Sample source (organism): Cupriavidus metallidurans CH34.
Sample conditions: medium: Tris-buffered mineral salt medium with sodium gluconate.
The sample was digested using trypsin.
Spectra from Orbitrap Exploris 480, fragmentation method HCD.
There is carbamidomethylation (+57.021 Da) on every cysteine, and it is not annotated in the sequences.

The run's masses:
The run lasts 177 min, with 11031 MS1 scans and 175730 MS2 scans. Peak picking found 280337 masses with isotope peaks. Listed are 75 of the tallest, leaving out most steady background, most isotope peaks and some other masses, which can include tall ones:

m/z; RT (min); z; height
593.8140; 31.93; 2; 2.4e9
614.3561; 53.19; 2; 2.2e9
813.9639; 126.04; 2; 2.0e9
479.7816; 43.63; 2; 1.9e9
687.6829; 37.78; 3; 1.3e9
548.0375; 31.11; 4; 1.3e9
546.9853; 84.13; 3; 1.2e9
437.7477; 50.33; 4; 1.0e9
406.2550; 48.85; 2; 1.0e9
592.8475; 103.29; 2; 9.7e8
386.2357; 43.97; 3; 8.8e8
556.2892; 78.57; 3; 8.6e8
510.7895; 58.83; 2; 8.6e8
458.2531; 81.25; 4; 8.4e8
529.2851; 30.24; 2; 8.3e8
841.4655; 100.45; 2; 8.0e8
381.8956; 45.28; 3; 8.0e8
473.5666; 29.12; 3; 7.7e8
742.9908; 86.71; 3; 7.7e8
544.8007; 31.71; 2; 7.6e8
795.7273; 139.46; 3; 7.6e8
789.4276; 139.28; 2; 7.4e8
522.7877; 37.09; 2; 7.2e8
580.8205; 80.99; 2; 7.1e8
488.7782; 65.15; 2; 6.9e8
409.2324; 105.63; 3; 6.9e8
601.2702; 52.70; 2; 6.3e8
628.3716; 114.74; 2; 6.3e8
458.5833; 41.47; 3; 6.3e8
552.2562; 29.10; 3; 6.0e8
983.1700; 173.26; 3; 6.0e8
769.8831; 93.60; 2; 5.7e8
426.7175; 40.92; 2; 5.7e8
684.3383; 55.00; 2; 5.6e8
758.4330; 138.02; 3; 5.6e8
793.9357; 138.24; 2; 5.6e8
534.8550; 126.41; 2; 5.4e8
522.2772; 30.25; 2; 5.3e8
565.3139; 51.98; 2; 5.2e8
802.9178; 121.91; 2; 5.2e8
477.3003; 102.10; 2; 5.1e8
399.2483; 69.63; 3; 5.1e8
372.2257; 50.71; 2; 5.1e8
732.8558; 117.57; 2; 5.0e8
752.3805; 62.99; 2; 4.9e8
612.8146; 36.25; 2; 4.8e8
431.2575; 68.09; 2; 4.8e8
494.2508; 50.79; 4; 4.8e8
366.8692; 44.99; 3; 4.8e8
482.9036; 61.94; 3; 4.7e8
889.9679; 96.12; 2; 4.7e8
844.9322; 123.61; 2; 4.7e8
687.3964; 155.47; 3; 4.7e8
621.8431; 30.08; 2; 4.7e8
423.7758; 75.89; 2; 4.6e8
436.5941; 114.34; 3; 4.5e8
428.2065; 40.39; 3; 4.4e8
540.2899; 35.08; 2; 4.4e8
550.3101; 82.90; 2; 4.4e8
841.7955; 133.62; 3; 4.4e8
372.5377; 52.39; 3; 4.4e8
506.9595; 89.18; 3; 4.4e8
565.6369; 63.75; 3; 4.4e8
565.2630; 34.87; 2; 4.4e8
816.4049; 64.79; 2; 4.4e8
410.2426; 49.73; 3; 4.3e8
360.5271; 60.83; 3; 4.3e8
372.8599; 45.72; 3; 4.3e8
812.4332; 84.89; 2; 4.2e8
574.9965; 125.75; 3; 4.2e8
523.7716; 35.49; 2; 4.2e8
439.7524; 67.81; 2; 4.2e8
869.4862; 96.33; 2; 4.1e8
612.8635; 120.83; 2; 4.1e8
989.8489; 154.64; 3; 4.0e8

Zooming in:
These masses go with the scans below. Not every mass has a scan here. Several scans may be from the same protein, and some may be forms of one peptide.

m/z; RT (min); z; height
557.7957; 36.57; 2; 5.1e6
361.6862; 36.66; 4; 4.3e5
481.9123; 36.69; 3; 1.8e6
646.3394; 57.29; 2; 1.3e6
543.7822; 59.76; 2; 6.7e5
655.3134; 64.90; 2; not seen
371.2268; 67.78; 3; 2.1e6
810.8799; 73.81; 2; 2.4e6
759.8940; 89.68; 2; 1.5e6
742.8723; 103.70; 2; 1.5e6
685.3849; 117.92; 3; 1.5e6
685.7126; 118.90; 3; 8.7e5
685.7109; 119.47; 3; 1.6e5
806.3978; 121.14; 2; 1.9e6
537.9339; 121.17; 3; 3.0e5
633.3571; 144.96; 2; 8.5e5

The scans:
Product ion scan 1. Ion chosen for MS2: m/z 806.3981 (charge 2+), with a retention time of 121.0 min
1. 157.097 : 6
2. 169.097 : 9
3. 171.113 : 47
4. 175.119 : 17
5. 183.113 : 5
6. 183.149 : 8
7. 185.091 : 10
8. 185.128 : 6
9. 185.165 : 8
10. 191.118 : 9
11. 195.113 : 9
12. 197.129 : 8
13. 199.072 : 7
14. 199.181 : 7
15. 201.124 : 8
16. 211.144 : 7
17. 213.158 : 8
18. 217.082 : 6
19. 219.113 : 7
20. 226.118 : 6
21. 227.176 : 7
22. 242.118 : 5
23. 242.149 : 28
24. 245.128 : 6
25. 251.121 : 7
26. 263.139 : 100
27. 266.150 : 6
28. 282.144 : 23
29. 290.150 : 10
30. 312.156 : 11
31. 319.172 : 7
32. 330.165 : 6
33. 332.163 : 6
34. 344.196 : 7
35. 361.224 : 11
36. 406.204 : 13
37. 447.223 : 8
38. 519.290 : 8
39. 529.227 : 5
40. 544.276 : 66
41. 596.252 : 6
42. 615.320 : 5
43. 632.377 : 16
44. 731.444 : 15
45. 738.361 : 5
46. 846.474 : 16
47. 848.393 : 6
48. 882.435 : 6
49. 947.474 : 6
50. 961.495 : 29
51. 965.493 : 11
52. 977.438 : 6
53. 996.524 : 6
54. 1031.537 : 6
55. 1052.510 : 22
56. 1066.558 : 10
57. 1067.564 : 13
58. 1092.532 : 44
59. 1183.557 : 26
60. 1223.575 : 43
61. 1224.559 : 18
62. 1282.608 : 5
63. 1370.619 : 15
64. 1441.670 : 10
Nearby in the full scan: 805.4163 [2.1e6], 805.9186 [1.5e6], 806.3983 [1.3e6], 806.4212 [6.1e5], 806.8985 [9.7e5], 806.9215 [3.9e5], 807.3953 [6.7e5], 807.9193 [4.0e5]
Ranking:
* VAAFMMDDVLLSGSR (confidence 99%)
Protein: Glutamate and aspartate transporter subunit periplasmic-binding component of ABC superfamily (gltI, Q1LRJ8)
Identified fragments: 171.113 b2; 175.119 y1; 242.149 b3; 245.128 y2-NH3; 290.150 internal AAF; 319.172 y3; 406.204 y4; 519.290 y5; 632.377 y6; 731.444 y7; 846.474 y8; 961.495 y9; 1092.532 y10; 1223.575 y11; 1441.670 y13

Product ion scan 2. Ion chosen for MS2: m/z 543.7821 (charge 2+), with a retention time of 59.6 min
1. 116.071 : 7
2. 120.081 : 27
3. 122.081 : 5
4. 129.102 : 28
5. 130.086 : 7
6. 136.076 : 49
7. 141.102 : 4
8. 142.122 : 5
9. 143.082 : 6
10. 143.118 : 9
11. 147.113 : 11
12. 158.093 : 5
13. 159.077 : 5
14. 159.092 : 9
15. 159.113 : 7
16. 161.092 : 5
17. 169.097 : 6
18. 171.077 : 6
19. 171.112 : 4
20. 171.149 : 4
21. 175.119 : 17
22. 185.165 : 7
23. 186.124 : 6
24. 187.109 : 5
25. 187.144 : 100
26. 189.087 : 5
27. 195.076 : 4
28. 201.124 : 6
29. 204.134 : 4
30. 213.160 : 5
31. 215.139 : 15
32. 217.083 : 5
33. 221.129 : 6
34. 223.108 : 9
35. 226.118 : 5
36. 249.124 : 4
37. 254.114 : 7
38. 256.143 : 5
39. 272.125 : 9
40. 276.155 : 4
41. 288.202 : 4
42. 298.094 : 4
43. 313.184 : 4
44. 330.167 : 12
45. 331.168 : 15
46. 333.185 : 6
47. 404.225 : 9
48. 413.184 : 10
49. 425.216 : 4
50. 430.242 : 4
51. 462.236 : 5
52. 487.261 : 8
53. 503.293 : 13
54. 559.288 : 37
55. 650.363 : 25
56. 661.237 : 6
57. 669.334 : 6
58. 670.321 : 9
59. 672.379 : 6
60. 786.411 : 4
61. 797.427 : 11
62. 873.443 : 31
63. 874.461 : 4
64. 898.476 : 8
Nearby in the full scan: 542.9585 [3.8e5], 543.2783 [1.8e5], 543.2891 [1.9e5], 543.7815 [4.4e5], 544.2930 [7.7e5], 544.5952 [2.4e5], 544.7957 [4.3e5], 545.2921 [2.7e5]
Ranking:
* STTFFVAGTR (confidence 99%)
Protein: Glutamate and aspartate transporter subunit periplasmic-binding component of ABC superfamily (gltI, Q1LRJ8)
Identified fragments: 120.081 imm(F); 158.093 y1-NH3; 161.092 a2; 171.077 b2-H2O; 175.119 y1; 189.087 b2; 272.125 b3-H2O; 333.185 y3; 404.225 y4; 503.293 y5; 650.363 y6; 797.427 y7; 898.476 y8

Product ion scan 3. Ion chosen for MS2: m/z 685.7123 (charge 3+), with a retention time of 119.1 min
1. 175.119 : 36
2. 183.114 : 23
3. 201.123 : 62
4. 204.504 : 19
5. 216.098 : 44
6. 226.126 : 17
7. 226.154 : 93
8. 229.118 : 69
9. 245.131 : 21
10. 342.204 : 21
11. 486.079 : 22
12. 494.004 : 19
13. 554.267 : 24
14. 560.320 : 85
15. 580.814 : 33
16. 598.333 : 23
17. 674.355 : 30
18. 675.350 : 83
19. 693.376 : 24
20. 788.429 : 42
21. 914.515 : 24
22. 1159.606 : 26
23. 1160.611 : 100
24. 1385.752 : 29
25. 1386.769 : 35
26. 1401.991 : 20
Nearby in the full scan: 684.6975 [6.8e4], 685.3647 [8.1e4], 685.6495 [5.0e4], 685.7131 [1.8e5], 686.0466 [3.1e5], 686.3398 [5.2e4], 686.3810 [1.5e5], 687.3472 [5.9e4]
Ranking:
* LDLSQLPKPFQIN[Deamidated]AVNTR (confidence 90%)
Protein: DUF4390 domain-containing protein (Rmet_3561, Q1LHE3)
Identified fragments: 175.119 y1; 201.123 a2; 216.098 internal SQ; 226.154 internal PK; 229.118 b2; 245.131 internal PF; 342.204 b3; 560.320 y5; 580.814 y10^2+; 598.333 internal PKPFQ; 675.350 y6; 693.376 y12^2+; 788.429 y7; 1160.611 y10; 1385.752 y12

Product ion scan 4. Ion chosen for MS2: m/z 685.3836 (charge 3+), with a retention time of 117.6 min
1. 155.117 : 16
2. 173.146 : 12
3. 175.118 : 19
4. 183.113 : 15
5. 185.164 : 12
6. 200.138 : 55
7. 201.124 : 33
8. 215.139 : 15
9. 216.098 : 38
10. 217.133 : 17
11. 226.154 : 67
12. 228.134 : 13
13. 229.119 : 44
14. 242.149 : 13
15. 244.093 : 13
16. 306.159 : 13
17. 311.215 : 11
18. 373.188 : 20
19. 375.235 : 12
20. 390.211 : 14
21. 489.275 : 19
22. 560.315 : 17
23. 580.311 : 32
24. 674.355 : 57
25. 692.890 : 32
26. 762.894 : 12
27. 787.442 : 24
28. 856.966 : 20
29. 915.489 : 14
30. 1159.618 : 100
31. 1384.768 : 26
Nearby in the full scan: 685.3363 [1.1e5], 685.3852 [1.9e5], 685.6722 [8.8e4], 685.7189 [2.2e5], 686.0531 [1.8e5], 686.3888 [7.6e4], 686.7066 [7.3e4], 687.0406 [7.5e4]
Compared with scan 3, the neutral mass is about 0.99 Da lighter. The peaks in common include that scan's b2, y1 and y5. Moved by the same mass, divided by the ion's charge: that scan's y6 to 674.355, y7 to 787.442, y10 to 1159.618, y10^2+ to 580.311, y12 to 1384.768.
Ranking:
* LDLSQLPKPFQINAVNTR (confidence 99%)
Protein: DUF4390 domain-containing protein (Rmet_3561, Q1LHE3)
Identified fragments: 175.118 y1; 200.138 internal IN-CO; 201.124 a2; 216.098 internal SQ; 226.154 internal PK; 228.134 internal IN; 229.119 b2; 242.149 internal QL; 373.188 y3-NH3; 390.211 y3; 489.275 y4; 560.315 y5; 580.311 y10^2+; 674.355 y6; 692.890 y12^2+; 787.442 y7; 856.966 y15^2+; 915.489 y8; 1159.618 y10; 1384.768 y12

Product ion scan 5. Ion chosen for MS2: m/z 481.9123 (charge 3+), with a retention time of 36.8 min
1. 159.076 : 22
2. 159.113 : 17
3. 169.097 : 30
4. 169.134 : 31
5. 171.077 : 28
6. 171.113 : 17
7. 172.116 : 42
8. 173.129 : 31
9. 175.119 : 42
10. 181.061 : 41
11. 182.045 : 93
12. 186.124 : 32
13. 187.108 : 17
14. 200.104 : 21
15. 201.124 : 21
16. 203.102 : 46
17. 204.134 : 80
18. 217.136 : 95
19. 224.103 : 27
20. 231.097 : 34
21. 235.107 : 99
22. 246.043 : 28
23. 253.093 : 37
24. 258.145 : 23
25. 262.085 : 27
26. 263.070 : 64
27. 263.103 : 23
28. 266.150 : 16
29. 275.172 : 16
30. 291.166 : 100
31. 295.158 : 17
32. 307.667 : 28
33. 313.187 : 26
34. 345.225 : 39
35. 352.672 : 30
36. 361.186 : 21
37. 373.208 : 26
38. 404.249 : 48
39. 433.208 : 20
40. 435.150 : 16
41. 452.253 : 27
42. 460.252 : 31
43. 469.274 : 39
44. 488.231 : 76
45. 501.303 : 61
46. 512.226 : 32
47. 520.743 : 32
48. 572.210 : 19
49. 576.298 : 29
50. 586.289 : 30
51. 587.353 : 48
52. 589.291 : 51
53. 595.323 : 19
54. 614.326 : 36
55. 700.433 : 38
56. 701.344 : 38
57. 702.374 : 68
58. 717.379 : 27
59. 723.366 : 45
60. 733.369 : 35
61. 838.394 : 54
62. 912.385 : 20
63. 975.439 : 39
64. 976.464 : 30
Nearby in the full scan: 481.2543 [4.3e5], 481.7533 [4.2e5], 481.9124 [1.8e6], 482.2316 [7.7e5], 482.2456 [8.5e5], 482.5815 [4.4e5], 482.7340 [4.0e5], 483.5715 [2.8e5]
Ranking:
* KGSPVHDFGDLSGK (confidence 99%)
Protein: Glutamate and aspartate transporter subunit periplasmic-binding component of ABC superfamily (gltI, Q1LRJ8)
Identified fragments: 169.097 b2-NH3; 186.124 b2; 187.108 y2-NH3; 204.134 y2; 258.145 internal LSG; 291.166 y3; 295.158 b6-NH3^2+; 352.672 b7-NH3^2+; 361.186 b7^2+; 404.249 y4; 433.208 internal FGDL; 435.150 internal DFGD; 452.253 b5-NH3; 469.274 b5; 488.231 y9^2+; 512.226 b10-NH3^2+; 520.743 b10^2+; 576.298 y6; 586.289 y11^2+; 723.366 y7; 838.394 y8; 975.439 y9

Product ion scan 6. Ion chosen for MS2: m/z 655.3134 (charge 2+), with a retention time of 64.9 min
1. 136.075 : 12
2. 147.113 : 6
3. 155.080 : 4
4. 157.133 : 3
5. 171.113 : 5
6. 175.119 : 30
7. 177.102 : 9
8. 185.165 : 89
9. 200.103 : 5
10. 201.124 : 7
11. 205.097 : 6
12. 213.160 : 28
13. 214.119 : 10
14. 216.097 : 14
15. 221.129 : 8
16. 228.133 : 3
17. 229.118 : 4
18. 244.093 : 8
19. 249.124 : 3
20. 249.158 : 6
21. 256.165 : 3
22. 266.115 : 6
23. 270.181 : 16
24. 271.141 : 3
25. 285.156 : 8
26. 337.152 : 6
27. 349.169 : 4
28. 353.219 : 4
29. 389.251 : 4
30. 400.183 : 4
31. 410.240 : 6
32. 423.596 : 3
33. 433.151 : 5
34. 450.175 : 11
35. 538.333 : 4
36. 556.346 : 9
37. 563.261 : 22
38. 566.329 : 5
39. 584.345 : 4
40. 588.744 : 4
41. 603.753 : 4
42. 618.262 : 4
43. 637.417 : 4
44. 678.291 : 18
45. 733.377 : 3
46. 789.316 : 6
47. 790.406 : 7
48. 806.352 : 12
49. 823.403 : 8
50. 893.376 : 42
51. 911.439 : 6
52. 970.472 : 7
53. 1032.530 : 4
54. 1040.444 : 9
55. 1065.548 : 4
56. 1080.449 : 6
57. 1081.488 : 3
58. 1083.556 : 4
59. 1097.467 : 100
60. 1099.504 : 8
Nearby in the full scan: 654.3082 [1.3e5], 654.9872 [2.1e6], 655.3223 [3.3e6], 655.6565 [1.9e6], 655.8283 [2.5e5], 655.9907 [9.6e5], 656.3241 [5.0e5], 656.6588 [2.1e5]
Ranking:
* VIGFSQDICDR (confidence 99%)
Protein: Glutamate and aspartate transporter subunit periplasmic-binding component of ABC superfamily (gltI, Q1LRJ8)
Identified fragments: 171.113 internal IG; 175.119 y1; 177.102 internal GF-CO; 185.165 a2; 201.124 internal DI-CO; 205.097 internal GF; 213.160 b2; 216.097 internal SQ; 229.118 internal DI; 244.093 internal QD; 270.181 b3; 433.151 y3-NH3; 450.175 y3; 563.261 y4; 678.291 y5; 789.316 y6-NH3; 806.352 y6; 893.376 y7; 1040.444 y8; 1080.449 y9-NH3; 1097.467 y9

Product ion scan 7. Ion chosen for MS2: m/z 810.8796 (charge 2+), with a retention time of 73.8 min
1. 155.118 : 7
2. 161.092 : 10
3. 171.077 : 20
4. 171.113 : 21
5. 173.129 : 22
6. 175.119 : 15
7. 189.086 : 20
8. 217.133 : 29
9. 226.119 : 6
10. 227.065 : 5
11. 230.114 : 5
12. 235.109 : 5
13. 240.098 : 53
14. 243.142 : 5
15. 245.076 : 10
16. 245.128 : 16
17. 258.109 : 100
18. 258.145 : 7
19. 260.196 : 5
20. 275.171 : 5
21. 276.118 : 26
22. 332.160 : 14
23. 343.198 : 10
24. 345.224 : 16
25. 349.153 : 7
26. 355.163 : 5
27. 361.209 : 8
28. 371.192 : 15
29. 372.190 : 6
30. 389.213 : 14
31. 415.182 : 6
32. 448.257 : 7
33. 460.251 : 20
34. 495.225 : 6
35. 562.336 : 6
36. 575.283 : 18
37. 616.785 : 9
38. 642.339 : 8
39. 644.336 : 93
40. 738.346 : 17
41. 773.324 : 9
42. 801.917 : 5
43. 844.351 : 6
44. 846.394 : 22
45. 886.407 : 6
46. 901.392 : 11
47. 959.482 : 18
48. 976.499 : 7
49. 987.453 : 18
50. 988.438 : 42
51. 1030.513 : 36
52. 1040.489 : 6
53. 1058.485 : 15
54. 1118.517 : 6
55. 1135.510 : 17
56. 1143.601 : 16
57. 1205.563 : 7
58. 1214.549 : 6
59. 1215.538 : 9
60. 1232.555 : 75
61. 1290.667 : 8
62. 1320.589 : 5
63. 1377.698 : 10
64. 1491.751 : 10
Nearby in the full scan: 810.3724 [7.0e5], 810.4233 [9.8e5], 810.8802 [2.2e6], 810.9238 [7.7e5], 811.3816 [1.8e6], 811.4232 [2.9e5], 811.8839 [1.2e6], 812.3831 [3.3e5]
Ranking:
* TSSIPFSYYDANQK (confidence 99%)
Protein: Glutamate and aspartate transporter subunit periplasmic-binding component of ABC superfamily (gltI, Q1LRJ8)
Identified fragments: 161.092 a2; 171.077 b2-H2O; 189.086 b2; 217.133 internal PF-CO; 235.109 internal FS; 245.128 internal PF; 258.109 b3-H2O; 258.145 y2-NH3; 275.171 y2; 276.118 b3; 332.160 internal PFS; 371.192 b4-H2O; 372.190 y3-NH3; 389.213 y3; 460.251 y4; 495.225 internal PFSY; 575.283 y5; 616.785 y10^2+; 738.346 y6; 901.392 y7; 988.438 y8; 1135.510 y9; 1214.549 b11-H2O; 1215.538 y10-NH3; 1232.555 b11

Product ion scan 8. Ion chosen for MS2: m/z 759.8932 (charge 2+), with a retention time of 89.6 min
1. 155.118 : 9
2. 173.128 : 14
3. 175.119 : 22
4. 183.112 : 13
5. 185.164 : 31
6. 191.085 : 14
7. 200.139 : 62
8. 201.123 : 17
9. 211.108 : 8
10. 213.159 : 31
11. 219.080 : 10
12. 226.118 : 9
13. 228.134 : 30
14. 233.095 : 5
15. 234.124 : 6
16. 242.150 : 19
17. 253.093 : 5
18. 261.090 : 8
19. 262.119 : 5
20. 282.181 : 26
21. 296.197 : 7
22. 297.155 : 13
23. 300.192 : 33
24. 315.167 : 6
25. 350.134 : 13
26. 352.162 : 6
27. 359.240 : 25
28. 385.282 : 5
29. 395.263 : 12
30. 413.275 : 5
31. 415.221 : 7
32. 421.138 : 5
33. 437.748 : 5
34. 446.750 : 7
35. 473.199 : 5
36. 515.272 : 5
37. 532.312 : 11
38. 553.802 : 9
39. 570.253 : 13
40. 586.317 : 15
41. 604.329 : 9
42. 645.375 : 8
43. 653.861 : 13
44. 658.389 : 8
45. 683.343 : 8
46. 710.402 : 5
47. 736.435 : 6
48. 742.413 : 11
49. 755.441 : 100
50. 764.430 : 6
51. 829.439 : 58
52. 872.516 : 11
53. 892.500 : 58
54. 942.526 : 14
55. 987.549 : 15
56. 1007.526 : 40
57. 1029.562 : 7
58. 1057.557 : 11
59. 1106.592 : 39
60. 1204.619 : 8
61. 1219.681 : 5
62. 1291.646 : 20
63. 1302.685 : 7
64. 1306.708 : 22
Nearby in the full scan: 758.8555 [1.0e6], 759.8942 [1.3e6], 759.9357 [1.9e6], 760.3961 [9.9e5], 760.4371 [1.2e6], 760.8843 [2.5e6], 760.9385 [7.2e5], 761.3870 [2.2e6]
Ranking:
* NLSFDLPQSEQIK (confidence 99%)
Protein: Glutamate and aspartate transporter subunit periplasmic-binding component of ABC superfamily (gltI, Q1LRJ8)
Identified fragments: 200.139 a2; 211.108 b2-NH3; 228.134 b2; 297.155 b3-H2O; 315.167 b3; 350.134 internal SFD; 415.221 y7^2+; 473.199 internal QSEQ; 570.253 internal PQSEQ; 586.317 y5-H2O; 604.329 y5; 829.439 y7; 942.526 y8; 1057.557 y9; 1204.619 y10; 1291.646 y11
Likely co-fragmented peptide: VLSIVDHPALDAIR/2 at m/z 759.94, with 175.119 y1; 213.159 b2; 300.192 b3; 359.240 y3; 413.275 b4; 658.389 y6; 755.441 y7; 764.430 b7; 892.500 y8; 1007.526 y9; 1106.592 y10; 1219.681 y11; 1306.708 y12

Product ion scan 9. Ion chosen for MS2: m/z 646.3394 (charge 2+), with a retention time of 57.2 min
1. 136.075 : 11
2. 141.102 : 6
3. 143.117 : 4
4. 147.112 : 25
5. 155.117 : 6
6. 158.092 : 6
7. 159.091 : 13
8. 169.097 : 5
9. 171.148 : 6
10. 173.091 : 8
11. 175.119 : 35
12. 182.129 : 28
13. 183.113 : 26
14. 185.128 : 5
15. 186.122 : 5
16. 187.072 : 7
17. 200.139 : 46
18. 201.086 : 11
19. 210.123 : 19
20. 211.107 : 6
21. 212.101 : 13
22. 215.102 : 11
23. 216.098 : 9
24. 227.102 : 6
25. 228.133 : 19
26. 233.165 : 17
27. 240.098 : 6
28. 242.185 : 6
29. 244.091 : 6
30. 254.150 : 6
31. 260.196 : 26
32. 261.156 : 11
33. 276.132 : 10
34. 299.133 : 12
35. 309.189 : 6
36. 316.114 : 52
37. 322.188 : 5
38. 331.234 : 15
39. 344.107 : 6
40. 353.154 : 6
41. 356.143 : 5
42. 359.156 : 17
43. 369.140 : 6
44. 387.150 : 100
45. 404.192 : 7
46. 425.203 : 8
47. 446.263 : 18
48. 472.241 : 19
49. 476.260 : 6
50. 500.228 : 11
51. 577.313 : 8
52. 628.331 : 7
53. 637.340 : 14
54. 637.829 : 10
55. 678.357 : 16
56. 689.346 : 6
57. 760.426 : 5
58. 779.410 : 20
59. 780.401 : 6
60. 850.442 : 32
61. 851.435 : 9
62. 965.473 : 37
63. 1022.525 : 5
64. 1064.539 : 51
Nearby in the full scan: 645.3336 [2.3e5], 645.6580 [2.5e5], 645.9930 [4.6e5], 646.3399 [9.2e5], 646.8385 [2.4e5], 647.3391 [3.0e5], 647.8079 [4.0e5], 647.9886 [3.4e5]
Ranking:
* QVVDATTTGLMR (confidence 99%)
Protein: Glutamate and aspartate transporter subunit periplasmic-binding component of ABC superfamily (gltI, Q1LRJ8)
Identified fragments: 158.092 y1-NH3; 175.119 y1; 200.139 a2; 210.123 b2-H2O; 211.107 b2-NH3; 228.133 b2; 309.189 b3-H2O; 425.203 b4-NH3; 476.260 y4; 577.313 y5; 637.340 p-H2O^2+; 637.829 p-NH3^2+; 678.357 y6; 779.410 y7; 850.442 y8; 965.473 y9; 1064.539 y10

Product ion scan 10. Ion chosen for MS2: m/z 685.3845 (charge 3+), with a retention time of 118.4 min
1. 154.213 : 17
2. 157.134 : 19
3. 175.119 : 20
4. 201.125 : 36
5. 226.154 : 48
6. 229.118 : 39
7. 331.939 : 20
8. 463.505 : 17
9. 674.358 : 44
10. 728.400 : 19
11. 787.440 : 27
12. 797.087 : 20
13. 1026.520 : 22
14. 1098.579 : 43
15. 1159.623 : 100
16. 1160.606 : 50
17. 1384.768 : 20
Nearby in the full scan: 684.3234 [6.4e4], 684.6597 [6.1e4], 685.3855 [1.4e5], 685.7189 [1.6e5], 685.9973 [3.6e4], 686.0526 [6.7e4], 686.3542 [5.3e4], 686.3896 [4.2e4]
Same precursor as scan 4. Recurring here: that scan's b2, y1, y6, y7, y10 and y12.
Ranking:
* LDLSQLPKPFQINAVNTR (confidence 90%)
Protein: DUF4390 domain-containing protein (Rmet_3561, Q1LHE3)
Identified fragments: 175.119 y1; 201.125 a2; 226.154 internal PK; 229.118 b2; 674.358 y6; 787.440 y7; 1159.623 y10; 1384.768 y12

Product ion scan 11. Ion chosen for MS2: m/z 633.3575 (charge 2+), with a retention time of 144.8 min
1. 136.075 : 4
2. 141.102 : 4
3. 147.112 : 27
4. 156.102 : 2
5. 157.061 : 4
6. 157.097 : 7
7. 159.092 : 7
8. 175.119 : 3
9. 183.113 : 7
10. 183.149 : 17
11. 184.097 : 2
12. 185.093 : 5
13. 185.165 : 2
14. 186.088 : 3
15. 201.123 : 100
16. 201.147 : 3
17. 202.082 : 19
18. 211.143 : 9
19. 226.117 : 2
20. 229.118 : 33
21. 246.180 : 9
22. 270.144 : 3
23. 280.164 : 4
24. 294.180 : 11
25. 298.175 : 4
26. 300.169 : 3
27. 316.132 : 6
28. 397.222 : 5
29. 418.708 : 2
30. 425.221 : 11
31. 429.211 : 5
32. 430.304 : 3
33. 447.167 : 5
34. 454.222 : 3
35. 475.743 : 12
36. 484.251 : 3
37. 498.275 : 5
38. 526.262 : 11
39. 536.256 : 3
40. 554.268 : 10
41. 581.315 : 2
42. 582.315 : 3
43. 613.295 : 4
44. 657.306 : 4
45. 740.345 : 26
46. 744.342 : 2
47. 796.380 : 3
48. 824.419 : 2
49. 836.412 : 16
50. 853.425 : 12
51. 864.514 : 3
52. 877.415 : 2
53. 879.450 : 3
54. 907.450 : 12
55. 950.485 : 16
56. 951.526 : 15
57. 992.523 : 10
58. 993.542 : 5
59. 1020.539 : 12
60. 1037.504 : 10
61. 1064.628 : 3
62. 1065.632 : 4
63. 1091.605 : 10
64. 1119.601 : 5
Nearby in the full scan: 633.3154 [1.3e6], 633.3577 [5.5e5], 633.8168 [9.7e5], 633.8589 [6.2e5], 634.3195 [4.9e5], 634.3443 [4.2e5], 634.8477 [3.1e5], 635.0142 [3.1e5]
Ranking: no peptide assigned
Seems to contain ions of: DLSPLWEMFK/2 at m/z 633.32, with 147.112 y1; 229.118 b2; 294.180 y2; 425.221 y3; 554.268 y4; 740.345 y5; 853.425 y6; 950.485 y7

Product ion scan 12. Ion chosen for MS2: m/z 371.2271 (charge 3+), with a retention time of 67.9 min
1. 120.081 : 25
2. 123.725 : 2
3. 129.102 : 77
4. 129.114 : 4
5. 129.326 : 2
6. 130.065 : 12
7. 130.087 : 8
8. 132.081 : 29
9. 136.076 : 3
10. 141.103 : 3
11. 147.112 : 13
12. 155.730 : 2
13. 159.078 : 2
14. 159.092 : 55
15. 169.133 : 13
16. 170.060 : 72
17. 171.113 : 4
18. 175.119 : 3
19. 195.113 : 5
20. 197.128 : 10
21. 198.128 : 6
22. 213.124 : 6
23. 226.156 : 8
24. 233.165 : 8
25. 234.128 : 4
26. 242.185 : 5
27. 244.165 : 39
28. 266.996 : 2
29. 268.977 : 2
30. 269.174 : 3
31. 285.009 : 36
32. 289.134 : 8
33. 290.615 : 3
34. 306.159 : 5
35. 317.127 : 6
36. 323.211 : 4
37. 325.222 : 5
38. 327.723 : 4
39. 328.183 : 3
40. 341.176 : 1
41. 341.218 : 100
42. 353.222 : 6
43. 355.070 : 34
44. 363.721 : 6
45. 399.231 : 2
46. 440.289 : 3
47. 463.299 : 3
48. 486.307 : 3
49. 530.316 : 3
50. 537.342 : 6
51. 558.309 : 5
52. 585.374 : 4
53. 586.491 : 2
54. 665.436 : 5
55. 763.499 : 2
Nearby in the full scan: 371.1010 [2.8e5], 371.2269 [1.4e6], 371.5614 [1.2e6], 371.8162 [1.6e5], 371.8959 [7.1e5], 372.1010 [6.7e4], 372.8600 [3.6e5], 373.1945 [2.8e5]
Ranking:
* WFLKPVPPK (confidence 99%)
Protein: Glutamate and aspartate transporter subunit periplasmic-binding component of ABC superfamily (gltI, Q1LRJ8)
Identified fragments: 120.081 imm(F); 129.102 y1-H2O; 130.087 y1-NH3; 147.112 y1; 159.092 imm(W); 169.133 internal PV-CO; 171.113 y3^2+; 195.113 internal PP; 197.128 internal PV; 226.156 y2-H2O; 242.185 internal LK; 244.165 y2; 269.174 y5^2+; 306.159 a2; 323.211 y3-H2O; 325.222 internal KPV; 328.183 b5-NH3^2+; 341.218 y3; 440.289 y4; 463.299 y8^2+; 486.307 internal FLKP; 537.342 y5; 558.309 b4-NH3; 665.436 y6

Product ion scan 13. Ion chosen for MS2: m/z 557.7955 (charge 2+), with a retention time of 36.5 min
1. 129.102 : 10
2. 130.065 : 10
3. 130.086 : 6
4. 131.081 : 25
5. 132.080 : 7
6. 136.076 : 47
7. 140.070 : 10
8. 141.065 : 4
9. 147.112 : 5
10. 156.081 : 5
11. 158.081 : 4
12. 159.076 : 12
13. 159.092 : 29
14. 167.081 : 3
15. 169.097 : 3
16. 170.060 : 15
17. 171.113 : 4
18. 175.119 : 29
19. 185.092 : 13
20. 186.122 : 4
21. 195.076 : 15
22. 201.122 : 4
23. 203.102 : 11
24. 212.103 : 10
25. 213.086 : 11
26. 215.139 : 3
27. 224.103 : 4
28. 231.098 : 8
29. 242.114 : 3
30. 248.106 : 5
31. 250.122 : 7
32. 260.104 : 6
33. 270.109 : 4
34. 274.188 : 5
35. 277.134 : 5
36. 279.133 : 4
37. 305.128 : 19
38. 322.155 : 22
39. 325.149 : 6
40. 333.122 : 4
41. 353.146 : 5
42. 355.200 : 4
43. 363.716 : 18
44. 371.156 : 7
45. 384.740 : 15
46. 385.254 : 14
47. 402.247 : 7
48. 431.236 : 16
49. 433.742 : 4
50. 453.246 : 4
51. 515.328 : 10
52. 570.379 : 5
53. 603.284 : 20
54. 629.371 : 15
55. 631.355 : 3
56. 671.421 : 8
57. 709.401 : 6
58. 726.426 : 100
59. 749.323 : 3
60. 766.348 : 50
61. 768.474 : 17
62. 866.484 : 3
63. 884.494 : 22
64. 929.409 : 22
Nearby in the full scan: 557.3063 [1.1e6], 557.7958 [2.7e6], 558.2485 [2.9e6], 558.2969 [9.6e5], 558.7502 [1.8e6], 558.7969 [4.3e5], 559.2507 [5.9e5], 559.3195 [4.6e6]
Ranking:
* ETGTPNLQVR (confidence 99%)
Protein: Glutamate and aspartate transporter subunit periplasmic-binding component of ABC superfamily (gltI, Q1LRJ8)
Identified fragments: 175.119 y1; 203.102 a2; 213.086 b2-H2O; 231.098 b2; 270.109 b3-H2O; 274.188 y2; 355.200 y6-NH3^2+; 363.716 y6^2+; 371.156 b4-H2O; 402.247 y3; 433.742 y8-H2O^2+; 453.246 internal PNLQ; 515.328 y4; 629.371 y5; 709.401 y6-NH3; 726.426 y6; 866.484 y8-H2O; 884.494 y8
Likely co-fragmented peptide: WYYGDQQR/2 at m/z 558.25, with 431.236 y3; 603.284 y5; 766.348 y6; 929.409 y7

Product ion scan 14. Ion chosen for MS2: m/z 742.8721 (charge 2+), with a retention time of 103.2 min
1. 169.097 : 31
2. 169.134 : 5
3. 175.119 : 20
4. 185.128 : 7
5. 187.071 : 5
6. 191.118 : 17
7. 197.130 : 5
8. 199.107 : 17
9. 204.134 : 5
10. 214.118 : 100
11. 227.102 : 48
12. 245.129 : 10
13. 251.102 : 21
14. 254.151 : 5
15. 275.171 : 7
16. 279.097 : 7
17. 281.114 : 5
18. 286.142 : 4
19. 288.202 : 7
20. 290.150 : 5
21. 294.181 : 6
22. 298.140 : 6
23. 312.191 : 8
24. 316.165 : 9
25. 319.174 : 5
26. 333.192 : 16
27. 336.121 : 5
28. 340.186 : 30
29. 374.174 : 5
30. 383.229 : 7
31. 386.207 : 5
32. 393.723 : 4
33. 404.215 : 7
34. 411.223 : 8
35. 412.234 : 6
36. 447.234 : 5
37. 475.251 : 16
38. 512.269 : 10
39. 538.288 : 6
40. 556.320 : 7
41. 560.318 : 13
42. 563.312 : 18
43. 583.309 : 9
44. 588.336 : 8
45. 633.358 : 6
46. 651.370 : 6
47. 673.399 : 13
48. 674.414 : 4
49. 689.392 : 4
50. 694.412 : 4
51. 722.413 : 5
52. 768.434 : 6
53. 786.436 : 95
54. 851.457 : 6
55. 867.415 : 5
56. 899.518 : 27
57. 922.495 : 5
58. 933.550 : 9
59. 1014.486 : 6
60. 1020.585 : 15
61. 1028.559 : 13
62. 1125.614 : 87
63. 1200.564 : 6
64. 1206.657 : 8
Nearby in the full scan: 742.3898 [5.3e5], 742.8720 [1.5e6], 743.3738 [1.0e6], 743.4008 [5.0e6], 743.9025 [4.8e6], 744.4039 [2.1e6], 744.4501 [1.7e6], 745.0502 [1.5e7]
Ranking:
* DYGESFLILQSGR (confidence 90%)
Protein: Glutamate and aspartate transporter subunit periplasmic-binding component of ABC superfamily (gltI, Q1LRJ8)
Identified fragments: 175.119 y1; 251.102 a2; 279.097 b2; 319.174 y3; 336.121 b3; 447.234 y4; 560.318 y5; 673.399 y6; 933.550 y8; 1020.585 y9; 1206.657 y11
Likely co-fragmented peptide: AAAFPELPTIAEAGK/2 at m/z 743.40, with 204.134 y2; 214.118 b3; 275.171 y3; 404.215 y4; 475.251 y5; 588.336 y6; 786.436 y8; 899.518 y9; 1028.559 y10; 1125.614 y11

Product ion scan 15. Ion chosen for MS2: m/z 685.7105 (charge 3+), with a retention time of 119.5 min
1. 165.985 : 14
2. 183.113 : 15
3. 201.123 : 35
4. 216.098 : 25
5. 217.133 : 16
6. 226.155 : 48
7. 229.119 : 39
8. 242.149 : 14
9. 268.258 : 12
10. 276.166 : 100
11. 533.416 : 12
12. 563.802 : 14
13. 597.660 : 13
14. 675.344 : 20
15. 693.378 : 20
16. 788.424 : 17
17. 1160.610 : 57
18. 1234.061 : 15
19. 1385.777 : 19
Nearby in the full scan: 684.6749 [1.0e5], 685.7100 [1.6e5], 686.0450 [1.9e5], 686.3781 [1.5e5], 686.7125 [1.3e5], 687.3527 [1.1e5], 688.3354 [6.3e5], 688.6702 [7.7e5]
Same precursor as scan 3 and at about the same time. A modification may sit on another residue here, which would move the fragments between the two sites. The peaks in common include that scan's b2, y6, y7, y10, y12 and y12^2+.
Ranking:
* LDLSQLPKPFQINAVN[Deamidated]TR (confidence 85%)
Protein: DUF4390 domain-containing protein (Rmet_3561, Q1LHE3)
Identified fragments: 201.123 a2; 216.098 internal SQ; 226.155 internal PK; 229.119 b2; 242.149 internal QL; 276.166 y2; 675.344 y6; 693.378 y12^2+; 788.424 y7; 1160.610 y10; 1385.777 y12

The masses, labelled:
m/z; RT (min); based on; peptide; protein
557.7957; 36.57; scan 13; ETGTPNLQVR; gltI
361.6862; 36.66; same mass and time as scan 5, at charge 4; KGSPVHDFGDLSGK; gltI
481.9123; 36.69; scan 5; KGSPVHDFGDLSGK; gltI
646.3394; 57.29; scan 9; QVVDATTTGLMR; gltI
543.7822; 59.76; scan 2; STTFFVAGTR; gltI
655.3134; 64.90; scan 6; VIGFSQDICDR; gltI
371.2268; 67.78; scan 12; WFLKPVPPK; gltI
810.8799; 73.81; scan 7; TSSIPFSYYDANQK; gltI
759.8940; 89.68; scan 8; NLSFDLPQSEQIK; gltI
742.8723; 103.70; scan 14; DYGESFLILQSGR; gltI
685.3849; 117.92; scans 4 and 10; LDLSQLPKPFQINAVNTR; DUF4390 domain-containing protein (Q1LHE3)
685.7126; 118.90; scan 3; LDLSQLPKPFQIN[Deamidated]AVNTR; DUF4390 domain-containing protein (Q1LHE3)
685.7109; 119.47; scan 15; LDLSQLPKPFQINAVN[Deamidated]TR; DUF4390 domain-containing protein (Q1LHE3)
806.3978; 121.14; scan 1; VAAFMMDDVLLSGSR; gltI
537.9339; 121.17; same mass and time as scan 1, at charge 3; VAAFMMDDVLLSGSR; gltI
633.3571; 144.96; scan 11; unassigned; -

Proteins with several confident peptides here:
- Scans 1, 2, 5, 6, 7, 8, 9, 12, 13 and 14: 10 peptides of Glutamate and aspartate transporter subunit periplasmic-binding component of ABC superfamily (gltI, Q1LRJ8). These scans cover residues 48-72, 80-89, 127-136, 141-154, 186-213, 247-258 and 269-290 of its 302 residues.